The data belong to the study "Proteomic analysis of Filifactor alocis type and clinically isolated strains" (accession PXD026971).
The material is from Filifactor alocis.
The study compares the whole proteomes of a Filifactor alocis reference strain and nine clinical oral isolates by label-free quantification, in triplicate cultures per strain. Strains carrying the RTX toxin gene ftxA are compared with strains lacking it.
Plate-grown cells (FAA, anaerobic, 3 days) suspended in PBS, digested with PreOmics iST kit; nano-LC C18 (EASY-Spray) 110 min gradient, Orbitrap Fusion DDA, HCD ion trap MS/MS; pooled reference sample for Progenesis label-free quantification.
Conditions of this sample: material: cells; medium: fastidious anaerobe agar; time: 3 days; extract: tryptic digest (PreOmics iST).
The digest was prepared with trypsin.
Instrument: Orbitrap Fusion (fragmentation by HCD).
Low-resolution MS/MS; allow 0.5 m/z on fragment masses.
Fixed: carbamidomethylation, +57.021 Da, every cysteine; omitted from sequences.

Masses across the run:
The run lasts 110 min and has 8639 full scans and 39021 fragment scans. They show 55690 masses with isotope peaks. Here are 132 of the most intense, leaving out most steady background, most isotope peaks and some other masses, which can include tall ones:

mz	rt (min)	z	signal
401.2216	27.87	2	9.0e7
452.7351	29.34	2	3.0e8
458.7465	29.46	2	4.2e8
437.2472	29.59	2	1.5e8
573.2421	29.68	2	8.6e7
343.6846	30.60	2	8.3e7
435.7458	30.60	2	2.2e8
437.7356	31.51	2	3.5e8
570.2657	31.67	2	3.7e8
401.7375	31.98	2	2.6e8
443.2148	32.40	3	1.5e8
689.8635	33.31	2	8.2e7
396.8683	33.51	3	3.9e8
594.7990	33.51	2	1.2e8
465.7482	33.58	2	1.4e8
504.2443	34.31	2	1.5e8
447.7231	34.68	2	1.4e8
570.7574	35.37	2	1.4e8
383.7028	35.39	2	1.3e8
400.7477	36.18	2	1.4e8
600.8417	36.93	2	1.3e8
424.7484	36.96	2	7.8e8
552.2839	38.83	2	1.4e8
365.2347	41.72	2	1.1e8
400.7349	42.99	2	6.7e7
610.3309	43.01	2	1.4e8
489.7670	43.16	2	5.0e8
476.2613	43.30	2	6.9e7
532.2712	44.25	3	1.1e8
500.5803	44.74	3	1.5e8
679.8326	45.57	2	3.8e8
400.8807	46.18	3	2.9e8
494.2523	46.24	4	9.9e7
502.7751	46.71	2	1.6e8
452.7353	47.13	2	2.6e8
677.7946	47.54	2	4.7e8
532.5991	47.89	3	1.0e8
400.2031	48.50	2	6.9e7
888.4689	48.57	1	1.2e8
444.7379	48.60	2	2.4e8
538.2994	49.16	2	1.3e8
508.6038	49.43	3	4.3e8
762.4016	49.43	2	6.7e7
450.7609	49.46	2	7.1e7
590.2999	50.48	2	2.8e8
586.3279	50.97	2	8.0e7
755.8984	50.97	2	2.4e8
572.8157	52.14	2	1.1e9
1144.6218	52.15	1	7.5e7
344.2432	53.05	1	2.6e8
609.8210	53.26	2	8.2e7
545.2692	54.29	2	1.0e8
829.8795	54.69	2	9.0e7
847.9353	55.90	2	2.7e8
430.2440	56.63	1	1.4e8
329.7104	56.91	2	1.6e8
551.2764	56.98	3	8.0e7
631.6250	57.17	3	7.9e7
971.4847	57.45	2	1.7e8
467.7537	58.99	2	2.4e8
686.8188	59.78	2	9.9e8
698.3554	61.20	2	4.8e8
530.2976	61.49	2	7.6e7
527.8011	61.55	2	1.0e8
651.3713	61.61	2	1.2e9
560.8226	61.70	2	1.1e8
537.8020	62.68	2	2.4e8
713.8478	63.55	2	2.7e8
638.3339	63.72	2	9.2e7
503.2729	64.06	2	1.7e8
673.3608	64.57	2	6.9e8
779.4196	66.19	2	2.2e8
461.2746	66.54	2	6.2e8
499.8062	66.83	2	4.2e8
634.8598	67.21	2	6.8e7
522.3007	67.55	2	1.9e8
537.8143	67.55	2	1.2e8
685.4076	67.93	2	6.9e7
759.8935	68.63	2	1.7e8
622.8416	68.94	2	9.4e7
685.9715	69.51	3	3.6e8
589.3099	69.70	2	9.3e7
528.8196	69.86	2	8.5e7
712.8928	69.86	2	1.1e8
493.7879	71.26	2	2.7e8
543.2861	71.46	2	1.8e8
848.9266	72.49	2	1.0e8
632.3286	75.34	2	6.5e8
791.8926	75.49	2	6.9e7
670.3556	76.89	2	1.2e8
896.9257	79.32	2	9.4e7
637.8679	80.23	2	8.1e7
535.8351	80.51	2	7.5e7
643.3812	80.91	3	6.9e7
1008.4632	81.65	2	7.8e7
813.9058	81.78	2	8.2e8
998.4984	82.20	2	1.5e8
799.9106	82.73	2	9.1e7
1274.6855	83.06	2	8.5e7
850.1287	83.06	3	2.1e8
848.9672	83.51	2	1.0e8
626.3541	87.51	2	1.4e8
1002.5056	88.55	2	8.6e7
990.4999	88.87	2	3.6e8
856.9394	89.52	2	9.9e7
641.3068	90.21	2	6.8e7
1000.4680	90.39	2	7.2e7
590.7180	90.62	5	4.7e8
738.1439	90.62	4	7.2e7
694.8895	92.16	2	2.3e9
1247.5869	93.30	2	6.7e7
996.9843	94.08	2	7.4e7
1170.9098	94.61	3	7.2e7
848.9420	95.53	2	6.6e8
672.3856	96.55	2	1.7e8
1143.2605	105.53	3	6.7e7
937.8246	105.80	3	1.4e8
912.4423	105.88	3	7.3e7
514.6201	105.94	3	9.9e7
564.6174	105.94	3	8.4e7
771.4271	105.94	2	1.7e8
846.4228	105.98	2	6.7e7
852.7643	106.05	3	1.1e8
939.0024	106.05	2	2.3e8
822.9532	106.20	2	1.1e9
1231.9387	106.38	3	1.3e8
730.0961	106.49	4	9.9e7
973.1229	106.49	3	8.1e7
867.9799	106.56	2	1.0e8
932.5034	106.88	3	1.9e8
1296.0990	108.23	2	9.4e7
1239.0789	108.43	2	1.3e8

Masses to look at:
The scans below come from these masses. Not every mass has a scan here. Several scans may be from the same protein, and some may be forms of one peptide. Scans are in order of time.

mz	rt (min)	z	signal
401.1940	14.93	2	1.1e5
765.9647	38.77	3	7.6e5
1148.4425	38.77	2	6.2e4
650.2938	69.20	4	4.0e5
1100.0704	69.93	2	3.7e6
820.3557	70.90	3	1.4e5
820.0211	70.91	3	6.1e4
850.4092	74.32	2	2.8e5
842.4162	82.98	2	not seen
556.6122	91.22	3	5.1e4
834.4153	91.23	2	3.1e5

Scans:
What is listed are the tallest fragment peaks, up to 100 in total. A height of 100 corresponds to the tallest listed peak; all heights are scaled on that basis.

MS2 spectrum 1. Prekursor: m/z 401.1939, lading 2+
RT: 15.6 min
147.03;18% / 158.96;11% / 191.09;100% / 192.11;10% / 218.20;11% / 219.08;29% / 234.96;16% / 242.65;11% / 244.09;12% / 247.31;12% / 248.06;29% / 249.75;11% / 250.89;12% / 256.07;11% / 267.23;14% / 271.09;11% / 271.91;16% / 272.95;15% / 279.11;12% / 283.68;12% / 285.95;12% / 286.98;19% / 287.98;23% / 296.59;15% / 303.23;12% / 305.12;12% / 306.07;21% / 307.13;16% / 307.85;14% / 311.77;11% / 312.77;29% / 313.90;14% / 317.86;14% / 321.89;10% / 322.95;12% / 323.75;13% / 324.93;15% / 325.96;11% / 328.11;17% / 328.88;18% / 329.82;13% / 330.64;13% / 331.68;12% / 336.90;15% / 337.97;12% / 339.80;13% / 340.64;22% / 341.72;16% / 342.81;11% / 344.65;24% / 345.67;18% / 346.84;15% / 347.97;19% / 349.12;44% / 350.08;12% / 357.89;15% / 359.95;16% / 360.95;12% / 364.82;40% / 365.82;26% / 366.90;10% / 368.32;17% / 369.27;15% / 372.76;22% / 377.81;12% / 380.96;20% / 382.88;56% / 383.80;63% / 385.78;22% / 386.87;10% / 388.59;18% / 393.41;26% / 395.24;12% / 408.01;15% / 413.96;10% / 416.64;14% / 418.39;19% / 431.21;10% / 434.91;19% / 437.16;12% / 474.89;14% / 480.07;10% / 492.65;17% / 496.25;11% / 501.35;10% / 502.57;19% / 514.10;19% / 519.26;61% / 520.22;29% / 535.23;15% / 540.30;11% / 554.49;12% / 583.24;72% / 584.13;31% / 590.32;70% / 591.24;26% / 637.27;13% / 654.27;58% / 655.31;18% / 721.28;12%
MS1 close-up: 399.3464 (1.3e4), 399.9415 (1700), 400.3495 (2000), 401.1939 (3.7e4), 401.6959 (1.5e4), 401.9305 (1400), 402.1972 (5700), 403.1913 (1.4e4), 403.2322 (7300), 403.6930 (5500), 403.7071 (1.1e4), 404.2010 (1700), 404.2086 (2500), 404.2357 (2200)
Interpretation: FASM(+15.99)TTK
P(correct): 99%
Peaks accounted for: {"y1": 147.03, "a2": 191.09, "b2": 219.08, "y2": 248.06, "b3": 306.07, "y3": 349.12, "y3 13C": 350.08, "y4": 496.25, "y5": 583.24, "y5 13C": 584.13, "y6": 654.27}

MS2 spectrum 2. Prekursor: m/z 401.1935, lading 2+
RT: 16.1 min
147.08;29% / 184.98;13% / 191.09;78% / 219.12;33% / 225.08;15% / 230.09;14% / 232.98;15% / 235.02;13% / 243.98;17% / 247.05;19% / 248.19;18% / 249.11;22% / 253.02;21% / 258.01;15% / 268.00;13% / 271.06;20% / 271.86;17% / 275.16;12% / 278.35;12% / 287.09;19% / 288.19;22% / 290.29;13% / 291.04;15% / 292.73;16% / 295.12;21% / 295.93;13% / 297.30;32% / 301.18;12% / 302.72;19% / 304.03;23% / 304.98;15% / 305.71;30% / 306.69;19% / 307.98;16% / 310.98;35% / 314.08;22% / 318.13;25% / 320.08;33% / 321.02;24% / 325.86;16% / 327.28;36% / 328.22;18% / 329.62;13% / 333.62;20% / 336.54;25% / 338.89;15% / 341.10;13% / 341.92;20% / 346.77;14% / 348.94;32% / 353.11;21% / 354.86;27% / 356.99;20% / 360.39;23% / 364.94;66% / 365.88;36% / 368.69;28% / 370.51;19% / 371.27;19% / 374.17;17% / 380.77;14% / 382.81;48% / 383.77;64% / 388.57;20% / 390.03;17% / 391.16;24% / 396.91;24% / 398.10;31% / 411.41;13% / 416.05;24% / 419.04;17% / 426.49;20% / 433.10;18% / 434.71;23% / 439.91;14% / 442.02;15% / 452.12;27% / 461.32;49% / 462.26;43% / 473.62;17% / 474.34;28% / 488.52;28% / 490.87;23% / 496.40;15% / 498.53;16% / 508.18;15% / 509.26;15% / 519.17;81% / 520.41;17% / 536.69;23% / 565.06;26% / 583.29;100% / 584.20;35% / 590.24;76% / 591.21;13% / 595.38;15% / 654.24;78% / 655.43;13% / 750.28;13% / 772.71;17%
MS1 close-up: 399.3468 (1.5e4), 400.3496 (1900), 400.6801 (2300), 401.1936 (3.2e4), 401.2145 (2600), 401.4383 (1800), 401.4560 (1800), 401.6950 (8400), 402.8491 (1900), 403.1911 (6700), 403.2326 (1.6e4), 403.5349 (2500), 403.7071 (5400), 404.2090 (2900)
The same precursor as scan 1 and at about the same time. Shared peaks include that scan's b2, y1, y3, y5 and y6.
Interpretation: FASM(+15.99)TTK
P(correct): 99%
Peaks accounted for: {"y1": 147.08, "a2": 191.09, "b2": 219.12, "y3": 348.94, "y5": 583.29, "y5 13C": 584.20, "y6": 654.24, "y6 13C": 655.43}

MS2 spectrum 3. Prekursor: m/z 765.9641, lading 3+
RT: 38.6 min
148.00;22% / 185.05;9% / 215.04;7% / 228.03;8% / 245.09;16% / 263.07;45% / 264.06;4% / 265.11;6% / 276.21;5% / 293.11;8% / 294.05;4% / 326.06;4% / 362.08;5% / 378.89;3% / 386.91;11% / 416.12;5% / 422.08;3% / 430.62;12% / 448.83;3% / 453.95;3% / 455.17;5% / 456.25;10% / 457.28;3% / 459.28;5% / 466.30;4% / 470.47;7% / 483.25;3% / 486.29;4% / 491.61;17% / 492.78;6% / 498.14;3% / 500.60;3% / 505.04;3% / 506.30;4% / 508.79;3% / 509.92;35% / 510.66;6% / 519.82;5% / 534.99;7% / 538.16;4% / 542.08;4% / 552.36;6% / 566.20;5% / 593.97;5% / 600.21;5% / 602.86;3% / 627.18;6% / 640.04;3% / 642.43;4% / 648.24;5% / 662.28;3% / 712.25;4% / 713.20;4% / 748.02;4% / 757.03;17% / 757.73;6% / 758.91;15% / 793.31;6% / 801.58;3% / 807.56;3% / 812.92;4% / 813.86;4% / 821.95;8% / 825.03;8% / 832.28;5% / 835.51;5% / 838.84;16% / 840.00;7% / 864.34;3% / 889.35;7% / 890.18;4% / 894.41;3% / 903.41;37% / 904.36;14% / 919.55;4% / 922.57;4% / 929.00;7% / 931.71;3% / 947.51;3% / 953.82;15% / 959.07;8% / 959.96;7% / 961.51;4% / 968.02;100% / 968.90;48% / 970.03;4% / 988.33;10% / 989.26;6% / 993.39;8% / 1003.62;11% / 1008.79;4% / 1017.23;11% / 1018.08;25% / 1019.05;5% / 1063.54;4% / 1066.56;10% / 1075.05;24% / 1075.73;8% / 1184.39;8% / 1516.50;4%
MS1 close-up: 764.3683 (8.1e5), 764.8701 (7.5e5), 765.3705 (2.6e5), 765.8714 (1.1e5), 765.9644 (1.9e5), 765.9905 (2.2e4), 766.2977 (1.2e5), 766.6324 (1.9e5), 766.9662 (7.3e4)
Interpretation: YEEGDTHRPVGCDCEEVDE
P(correct): 99%
Peaks accounted for: {"y1": 148.00, "y2-H2O": 245.09, "y2": 263.07, "a2": 265.11, "b2": 293.11, "y3": 362.08, "b3": 422.08, "b13²⁺": 758.91, "b7": 832.28, "b14²⁺": 838.84, "b15²⁺": 903.41, "b16-H2O²⁺": 959.07, "b16²⁺": 968.02, "b8": 988.33, "b8 13C": 989.26, "b17²⁺": 1017.23, "b18²⁺": 1075.05, "b10": 1184.39, "b13": 1516.50}

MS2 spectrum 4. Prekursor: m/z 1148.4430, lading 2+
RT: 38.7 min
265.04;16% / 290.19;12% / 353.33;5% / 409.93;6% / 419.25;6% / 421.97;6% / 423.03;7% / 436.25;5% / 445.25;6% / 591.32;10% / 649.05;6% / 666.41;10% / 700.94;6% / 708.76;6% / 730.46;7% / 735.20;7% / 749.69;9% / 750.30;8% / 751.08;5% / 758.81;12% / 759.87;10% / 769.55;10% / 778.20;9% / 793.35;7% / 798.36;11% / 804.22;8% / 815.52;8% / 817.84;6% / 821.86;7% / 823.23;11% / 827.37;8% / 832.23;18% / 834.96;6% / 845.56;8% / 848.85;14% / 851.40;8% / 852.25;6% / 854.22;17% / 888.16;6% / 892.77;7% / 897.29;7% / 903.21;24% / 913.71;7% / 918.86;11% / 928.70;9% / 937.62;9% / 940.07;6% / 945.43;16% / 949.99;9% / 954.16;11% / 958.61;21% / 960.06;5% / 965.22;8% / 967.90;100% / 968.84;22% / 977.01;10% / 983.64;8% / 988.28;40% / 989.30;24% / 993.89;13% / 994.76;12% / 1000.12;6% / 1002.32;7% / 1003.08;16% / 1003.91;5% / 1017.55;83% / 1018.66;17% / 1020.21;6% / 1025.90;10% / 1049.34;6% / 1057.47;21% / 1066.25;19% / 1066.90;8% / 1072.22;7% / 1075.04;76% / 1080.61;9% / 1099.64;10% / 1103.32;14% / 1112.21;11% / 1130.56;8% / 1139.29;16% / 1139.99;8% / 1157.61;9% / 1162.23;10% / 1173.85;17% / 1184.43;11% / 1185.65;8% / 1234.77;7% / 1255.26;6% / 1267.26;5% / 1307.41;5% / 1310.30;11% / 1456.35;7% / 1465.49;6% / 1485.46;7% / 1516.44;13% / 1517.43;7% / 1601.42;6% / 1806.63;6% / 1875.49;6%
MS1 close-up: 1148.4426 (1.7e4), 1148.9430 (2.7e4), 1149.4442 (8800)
Same neutral mass as scan 3, in a different charge state and at about the same time. Shared peaks include that scan's b8, b10, b13, b13²⁺, b15²⁺, b16²⁺, b17²⁺ and b18²⁺.
Interpretation: YEEGDTHRPVGCDCEEVDE
P(correct): 99%
Peaks accounted for: {"a2": 265.04, "b3": 421.97, "b13²⁺": 758.81, "a7": 804.22, "b7": 832.23, "b15²⁺": 903.21, "b16²⁺": 967.90, "b8": 988.28, "b8 13C": 989.30, "y17²⁺": 1002.32, "b17²⁺": 1017.55, "y18²⁺": 1066.90, "b18²⁺": 1075.04, "y9": 1112.21, "parent-H2O²⁺": 1139.29, "b10": 1184.43, "b13": 1516.44, "b13 13C": 1517.43, "y13": 1601.42}

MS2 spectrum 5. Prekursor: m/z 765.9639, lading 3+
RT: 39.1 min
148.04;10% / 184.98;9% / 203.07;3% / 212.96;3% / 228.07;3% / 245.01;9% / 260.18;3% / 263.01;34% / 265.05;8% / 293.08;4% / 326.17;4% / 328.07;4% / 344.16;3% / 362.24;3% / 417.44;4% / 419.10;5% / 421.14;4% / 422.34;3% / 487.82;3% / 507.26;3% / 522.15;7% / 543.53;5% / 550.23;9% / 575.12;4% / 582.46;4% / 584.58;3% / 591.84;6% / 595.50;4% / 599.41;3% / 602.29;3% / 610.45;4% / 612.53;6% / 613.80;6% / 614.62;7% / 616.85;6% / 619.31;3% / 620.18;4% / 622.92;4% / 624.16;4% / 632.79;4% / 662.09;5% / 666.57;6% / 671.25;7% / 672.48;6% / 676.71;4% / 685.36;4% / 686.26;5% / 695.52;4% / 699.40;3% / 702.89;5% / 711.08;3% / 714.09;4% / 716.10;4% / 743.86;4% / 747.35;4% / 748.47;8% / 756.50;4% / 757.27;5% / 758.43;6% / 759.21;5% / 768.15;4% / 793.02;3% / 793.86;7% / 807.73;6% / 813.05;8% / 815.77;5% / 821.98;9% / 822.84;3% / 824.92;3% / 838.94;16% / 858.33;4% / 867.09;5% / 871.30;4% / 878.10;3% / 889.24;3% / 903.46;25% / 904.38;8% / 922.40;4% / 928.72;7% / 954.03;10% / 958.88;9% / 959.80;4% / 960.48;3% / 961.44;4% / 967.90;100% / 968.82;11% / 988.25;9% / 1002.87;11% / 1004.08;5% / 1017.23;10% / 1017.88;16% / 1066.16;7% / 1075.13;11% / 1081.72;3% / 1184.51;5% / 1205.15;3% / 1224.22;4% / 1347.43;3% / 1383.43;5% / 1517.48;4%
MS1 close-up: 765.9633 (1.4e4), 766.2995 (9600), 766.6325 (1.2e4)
The same precursor as scan 3 and at about the same time. Shared peaks include scan 3's b10, b14²⁺, b15²⁺, b16²⁺, b18²⁺, y1, y2 and y3.
Interpretation: YEEGDTHRPVGCDCEEVDE
P(correct): 99%
Peaks accounted for: {"y1": 148.04, "y2-H2O": 245.01, "y2": 263.01, "a2": 265.05, "b2": 293.08, "y3": 362.24, "y5": 620.18, "b14²⁺": 838.94, "b15²⁺": 903.46, "b16-H2O²⁺": 958.88, "b16²⁺": 967.90, "b8": 988.25, "y17²⁺": 1002.87, "b17²⁺": 1017.88, "b18²⁺": 1075.13, "b10": 1184.51}

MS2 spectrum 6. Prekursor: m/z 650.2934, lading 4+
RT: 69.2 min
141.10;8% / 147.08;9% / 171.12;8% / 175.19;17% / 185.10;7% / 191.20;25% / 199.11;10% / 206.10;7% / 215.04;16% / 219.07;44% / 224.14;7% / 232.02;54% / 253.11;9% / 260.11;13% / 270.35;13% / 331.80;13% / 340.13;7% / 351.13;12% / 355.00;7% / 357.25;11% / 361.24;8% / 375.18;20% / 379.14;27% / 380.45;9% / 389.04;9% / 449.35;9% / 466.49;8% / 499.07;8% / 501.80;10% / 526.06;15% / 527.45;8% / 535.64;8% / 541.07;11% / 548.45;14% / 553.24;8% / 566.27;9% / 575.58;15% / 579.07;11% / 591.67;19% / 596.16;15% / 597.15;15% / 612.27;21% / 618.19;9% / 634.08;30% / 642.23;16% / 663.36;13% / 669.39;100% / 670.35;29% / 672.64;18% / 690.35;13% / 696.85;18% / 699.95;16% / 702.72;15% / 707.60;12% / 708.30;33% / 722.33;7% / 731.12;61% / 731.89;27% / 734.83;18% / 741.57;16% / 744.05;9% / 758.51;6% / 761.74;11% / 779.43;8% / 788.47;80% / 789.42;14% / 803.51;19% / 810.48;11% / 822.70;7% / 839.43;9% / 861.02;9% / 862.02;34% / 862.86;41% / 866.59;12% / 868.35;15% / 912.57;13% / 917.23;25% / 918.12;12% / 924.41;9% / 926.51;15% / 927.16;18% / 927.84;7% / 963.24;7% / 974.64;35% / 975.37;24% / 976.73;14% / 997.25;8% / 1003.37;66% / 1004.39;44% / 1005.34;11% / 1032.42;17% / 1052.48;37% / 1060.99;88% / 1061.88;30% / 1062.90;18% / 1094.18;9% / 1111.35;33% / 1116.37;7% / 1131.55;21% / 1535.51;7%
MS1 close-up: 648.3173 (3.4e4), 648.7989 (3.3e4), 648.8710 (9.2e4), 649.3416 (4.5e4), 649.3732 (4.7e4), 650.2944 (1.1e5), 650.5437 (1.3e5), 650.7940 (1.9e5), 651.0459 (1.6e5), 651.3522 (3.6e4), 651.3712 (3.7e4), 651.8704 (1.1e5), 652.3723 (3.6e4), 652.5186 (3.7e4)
Interpretation: FACVDGPEFDGHLVNYDEAMRR
P(correct): 99%
Peaks accounted for: {"y1": 175.19, "a2": 191.20, "b2": 219.07, "y3²⁺": 232.02, "y5²⁺": 331.80, "a3": 351.13, "b3-H2O": 361.24, "b3": 379.14, "y13³⁺": 526.06, "y15³⁺": 618.19, "y10²⁺": 634.08, "y17³⁺": 669.39, "y11²⁺": 702.72, "y12²⁺": 731.12, "y13-H2O²⁺": 779.43, "y13²⁺": 788.47, "y14²⁺": 862.02, "y15²⁺": 926.51, "y16²⁺": 974.64, "y17²⁺": 1003.37, "y18²⁺": 1060.99}

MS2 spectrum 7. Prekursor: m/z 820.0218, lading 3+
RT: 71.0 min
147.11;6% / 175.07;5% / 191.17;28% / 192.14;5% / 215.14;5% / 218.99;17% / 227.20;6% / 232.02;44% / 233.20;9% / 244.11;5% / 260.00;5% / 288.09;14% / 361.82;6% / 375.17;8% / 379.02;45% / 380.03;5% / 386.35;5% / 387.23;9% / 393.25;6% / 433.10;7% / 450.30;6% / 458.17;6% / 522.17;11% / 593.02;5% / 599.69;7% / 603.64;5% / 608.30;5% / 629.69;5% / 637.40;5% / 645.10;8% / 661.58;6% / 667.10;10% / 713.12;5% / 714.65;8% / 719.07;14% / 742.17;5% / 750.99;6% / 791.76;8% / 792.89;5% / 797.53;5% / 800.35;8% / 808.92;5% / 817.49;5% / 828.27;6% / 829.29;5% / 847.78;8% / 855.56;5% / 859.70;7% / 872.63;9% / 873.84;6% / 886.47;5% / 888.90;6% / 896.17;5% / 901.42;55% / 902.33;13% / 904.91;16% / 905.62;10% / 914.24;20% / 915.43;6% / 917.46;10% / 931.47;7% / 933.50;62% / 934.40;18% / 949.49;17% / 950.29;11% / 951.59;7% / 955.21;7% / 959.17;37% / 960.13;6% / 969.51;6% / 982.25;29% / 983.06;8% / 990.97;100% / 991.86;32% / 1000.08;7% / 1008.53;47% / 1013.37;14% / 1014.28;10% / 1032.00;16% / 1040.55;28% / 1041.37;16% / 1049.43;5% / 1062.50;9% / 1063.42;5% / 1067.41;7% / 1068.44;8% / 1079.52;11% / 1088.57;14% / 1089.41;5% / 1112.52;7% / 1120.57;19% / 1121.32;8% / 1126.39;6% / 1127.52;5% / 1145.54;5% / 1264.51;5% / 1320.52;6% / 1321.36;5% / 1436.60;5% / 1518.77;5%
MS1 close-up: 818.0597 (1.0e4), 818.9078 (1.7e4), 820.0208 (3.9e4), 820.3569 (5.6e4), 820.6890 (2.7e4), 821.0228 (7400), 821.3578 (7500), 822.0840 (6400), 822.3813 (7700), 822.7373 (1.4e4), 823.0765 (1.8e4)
Against scan 6, this peptide measures about 140.10 Da lighter. The peaks in common include that scan's b2, b3 and y1. Shifted by that mass, divided by the ion's charge: scan 6's y14²⁺ to 791.76 (y13²⁺ here), y16²⁺ to 904.91 (y15²⁺ here), y17²⁺ to 933.50 (y16²⁺ here), y18²⁺ to 990.97 (y17²⁺ here).
Interpretation: FACVDGPEFDGHLVNYDEAM(+15.99)R
P(correct): 99%
Peaks accounted for: {"y1": 175.07, "a2": 191.17, "b2": 218.99, "y3-H2O": 375.17, "b3": 379.02, "b3 13C": 380.03, "y3": 393.25, "y4": 522.17, "b5": 593.02, "b12²⁺": 667.10, "y13²⁺": 791.76, "y6": 800.35, "y15²⁺": 904.91, "y7": 914.24, "y7 13C": 915.43, "y16²⁺": 933.50, "y17²⁺": 990.97, "y8": 1013.37, "y8 13C": 1014.28, "y18²⁺": 1040.55, "y19²⁺": 1120.57, "y9": 1126.39, "y9 13C": 1127.52, "y11": 1320.52, "y11 13C": 1321.36}

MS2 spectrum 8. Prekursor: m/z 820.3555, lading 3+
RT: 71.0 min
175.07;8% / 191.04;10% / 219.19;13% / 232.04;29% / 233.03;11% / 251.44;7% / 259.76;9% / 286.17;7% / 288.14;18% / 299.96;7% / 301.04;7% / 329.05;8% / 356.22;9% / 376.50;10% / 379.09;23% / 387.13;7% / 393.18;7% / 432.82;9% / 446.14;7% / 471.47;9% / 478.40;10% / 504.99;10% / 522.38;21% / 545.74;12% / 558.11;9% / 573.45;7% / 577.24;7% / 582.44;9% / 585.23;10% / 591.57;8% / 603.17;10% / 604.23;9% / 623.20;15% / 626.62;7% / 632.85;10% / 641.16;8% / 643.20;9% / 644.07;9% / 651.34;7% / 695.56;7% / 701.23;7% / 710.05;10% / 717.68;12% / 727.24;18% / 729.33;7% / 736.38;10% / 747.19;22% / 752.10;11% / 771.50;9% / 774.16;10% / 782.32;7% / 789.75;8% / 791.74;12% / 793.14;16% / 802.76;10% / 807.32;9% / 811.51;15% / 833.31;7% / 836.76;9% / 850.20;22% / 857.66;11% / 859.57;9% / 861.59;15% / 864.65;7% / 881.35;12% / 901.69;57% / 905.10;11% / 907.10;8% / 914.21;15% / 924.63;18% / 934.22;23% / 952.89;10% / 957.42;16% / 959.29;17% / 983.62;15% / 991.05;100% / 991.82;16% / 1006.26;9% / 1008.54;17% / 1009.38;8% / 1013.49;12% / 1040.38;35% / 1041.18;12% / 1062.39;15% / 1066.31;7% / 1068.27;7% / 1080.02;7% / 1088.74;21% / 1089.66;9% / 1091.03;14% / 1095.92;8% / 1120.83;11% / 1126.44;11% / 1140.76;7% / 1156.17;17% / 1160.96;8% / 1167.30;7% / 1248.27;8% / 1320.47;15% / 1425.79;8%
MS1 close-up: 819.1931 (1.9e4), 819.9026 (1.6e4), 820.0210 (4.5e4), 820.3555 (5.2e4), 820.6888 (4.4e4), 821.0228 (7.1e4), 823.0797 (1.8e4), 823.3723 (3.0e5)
Interpretation: FACVDGPEFDGHLVNYDEAM(+15.99)R at M+1
P(correct): 99%
Peaks accounted for: {"y1": 175.07, "a2": 191.04, "b2": 219.19, "b3": 379.09, "y3": 393.18, "b7-H2O": 729.33, "b7": 747.19, "y6-H2O": 782.32, "y13²⁺": 791.74, "y15²⁺": 905.10, "y7": 914.21, "y17²⁺": 991.05, "y8": 1013.49, "y18²⁺": 1040.38, "y19²⁺": 1120.83, "y9": 1126.44, "y20²⁺": 1156.17, "y11": 1320.47}

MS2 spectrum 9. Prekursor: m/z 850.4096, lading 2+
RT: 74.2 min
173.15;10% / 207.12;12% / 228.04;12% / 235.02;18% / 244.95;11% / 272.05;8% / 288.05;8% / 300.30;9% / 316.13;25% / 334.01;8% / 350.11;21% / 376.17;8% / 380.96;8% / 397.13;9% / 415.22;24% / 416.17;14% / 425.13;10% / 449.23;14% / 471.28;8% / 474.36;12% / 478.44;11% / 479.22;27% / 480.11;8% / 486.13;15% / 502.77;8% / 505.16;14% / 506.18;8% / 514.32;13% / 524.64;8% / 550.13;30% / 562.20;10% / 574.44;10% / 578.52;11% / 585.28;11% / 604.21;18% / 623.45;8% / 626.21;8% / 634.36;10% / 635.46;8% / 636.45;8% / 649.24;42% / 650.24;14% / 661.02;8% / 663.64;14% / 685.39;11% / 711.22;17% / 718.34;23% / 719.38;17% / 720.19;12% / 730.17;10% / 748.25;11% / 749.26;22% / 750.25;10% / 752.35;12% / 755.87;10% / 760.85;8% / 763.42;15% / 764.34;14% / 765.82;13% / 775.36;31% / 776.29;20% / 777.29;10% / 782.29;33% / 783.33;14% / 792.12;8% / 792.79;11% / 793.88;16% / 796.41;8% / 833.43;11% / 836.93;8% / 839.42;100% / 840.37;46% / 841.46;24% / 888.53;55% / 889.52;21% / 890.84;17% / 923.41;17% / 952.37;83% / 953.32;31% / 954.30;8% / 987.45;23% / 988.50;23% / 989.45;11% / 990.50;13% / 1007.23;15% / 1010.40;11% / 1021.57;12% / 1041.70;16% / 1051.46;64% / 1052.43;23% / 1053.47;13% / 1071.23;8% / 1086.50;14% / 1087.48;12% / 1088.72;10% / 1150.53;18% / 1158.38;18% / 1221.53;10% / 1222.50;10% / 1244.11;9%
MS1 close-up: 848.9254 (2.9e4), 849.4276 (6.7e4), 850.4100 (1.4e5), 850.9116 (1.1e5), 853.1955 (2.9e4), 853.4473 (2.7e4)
Interpretation: AYDEAVVIGPM(+15.99)IM(+15.99)MK
P(correct): 45%
Competing matches: AYDEAVVIGPM(+15.99)IMM(+15.99)K (45%); AYDEAVVIGPMIM(+15.99)M(+15.99)K (10%)
Fragments explained for the leading candidate: {"a2": 207.12, "b2": 235.02, "b3": 350.11, "y3": 425.13, "b4": 479.22, "b4 13C": 480.11, "b5": 550.13, "b6": 649.24, "b6 13C": 650.24, "y5": 685.39, "b7": 748.25, "y6": 782.29, "y6 13C": 783.33, "y7": 839.42, "y7 13C": 840.37, "y8": 952.37, "y8 13C": 953.32, "y9": 1051.46, "y9 13C": 1052.43, "y10": 1150.53, "y11": 1221.53}

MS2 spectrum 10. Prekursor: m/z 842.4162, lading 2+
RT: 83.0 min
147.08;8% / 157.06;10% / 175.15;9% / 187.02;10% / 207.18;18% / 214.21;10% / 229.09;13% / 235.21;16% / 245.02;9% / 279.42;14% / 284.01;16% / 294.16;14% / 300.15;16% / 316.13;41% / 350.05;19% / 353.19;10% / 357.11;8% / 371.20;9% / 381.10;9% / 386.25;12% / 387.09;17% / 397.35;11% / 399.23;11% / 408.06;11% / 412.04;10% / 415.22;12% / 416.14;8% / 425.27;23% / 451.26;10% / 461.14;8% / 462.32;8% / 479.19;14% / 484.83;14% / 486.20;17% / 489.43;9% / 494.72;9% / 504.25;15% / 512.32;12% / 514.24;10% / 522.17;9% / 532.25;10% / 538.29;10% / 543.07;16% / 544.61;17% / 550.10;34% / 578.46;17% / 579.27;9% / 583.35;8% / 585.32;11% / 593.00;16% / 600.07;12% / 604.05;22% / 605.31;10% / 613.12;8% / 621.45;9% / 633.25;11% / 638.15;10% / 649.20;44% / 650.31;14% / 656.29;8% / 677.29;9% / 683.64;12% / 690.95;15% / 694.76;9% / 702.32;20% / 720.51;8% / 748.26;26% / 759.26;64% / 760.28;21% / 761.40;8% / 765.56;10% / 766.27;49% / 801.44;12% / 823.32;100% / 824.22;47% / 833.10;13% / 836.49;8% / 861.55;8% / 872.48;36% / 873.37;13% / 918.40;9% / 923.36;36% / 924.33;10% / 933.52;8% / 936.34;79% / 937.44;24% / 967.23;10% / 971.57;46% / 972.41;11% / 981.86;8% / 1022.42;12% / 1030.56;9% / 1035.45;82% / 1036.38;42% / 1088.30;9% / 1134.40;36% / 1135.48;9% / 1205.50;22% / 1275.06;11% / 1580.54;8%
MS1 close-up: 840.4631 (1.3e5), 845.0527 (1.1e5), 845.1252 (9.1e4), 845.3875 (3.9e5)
Interpretation: AYDEAVVIGPMIMM(+15.99)K
P(correct): 95%
Peaks accounted for: {"y1": 147.08, "y2": 294.16, "b3": 350.05, "y3-NH3": 408.06, "b4-H2O": 461.14, "b4": 479.19, "a5": 522.17, "y4": 538.29, "b5": 550.10, "b6": 649.20, "b6 13C": 650.31, "b7 or y6-H2O": 748.26, "y6": 766.27, "y7": 823.32, "y7 13C": 824.22, "b9": 918.40, "y8": 936.34, "y8 13C": 937.44, "y9": 1035.45, "y9 13C": 1036.38, "y10": 1134.40, "y10 13C": 1135.48, "y11": 1205.50}

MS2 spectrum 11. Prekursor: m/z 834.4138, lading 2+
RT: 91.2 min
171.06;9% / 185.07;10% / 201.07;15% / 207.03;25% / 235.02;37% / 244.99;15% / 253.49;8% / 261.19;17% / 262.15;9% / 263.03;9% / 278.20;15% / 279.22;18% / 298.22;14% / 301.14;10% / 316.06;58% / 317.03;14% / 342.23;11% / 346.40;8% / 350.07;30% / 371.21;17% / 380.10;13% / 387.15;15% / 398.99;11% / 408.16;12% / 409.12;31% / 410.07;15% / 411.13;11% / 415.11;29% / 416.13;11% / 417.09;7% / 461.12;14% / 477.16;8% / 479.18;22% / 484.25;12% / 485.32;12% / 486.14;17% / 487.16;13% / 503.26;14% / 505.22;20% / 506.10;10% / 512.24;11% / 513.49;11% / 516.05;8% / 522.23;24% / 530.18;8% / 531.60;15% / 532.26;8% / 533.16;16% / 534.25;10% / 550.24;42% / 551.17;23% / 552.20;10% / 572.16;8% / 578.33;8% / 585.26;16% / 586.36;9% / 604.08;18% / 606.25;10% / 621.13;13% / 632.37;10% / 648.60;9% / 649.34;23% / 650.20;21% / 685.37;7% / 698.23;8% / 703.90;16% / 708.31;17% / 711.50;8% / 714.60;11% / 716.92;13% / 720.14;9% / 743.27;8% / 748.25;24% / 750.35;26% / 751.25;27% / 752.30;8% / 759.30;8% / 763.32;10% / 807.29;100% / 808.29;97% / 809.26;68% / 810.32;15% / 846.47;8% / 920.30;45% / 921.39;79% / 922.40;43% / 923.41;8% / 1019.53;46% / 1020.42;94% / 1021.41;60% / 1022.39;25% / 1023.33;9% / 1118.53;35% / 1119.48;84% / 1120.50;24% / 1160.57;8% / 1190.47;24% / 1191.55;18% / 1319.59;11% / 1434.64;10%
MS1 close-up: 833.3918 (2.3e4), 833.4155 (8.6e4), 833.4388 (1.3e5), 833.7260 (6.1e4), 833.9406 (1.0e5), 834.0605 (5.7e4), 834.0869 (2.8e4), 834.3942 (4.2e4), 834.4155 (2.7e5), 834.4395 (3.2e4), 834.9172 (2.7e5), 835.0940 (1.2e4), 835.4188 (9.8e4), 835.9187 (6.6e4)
Against scan 10, the neutral mass is about 16.00 Da lighter. Recurring here: that scan's b3, b4, b5 and b6. Shifted by that mass: scan 10's y2 to 278.20, y4 to 522.23, y6 to 750.35, y7 to 807.29, y8 to 920.30.
Interpretation: AYDEAVVIGPMIMMK
P(correct): 99%
Peaks accounted for: {"a2": 207.03, "b2": 235.02, "y2": 278.20, "b3": 350.07, "y3": 409.12, "b4-H2O": 461.12, "b4": 479.18, "y4-NH3": 505.22, "y4": 522.23, "b5-H2O": 532.26, "b5": 550.24, "a6": 621.13, "b6": 649.34, "b7": 748.25, "y6": 750.35, "y7": 807.29, "y8": 920.30, "y9": 1019.53, "y10": 1118.53}

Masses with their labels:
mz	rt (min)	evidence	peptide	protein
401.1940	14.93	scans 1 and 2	FASM(+15.99)TTK	Ferredoxin--NADP+ reductase, subunit alpha (D6GR39)
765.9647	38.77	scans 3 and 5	YEEGDTHRPVGCDCEEVDE	Ferredoxin--NADP+ reductase, subunit alpha (D6GR39)
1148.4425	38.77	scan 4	YEEGDTHRPVGCDCEEVDE	Ferredoxin--NADP+ reductase, subunit alpha (D6GR39)
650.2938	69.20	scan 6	FACVDGPEFDGHLVNYDEAMRR	Ferredoxin--NADP+ reductase, subunit alpha (D6GR39)
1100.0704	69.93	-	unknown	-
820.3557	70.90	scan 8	FACVDGPEFDGHLVNYDEAM(+15.99)R at M+1	Ferredoxin--NADP+ reductase, subunit alpha (D6GR39)
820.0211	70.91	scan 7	FACVDGPEFDGHLVNYDEAM(+15.99)R	Ferredoxin--NADP+ reductase, subunit alpha (D6GR39)
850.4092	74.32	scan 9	AYDEAVVIGPM(+15.99)IM(+15.99)MK (site uncertain)	Ferredoxin--NADP+ reductase, subunit alpha (D6GR39)
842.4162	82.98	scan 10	AYDEAVVIGPMIMM(+15.99)K	Ferredoxin--NADP+ reductase, subunit alpha (D6GR39)
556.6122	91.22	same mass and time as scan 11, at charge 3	AYDEAVVIGPMIMMK	Ferredoxin--NADP+ reductase, subunit alpha (D6GR39)
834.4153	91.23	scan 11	AYDEAVVIGPMIMMK	Ferredoxin--NADP+ reductase, subunit alpha (D6GR39)

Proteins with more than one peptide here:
- Scans 1, 2, 3, 4, 5, 6, 7, 8, 9, 10 and 11: 5 peptides of Ferredoxin--NADP+ reductase, subunit alpha (HMPREF0389_00043, D6GR39). These scans cover residues 189-210, 244-265 and 280-298 of its 298 residues.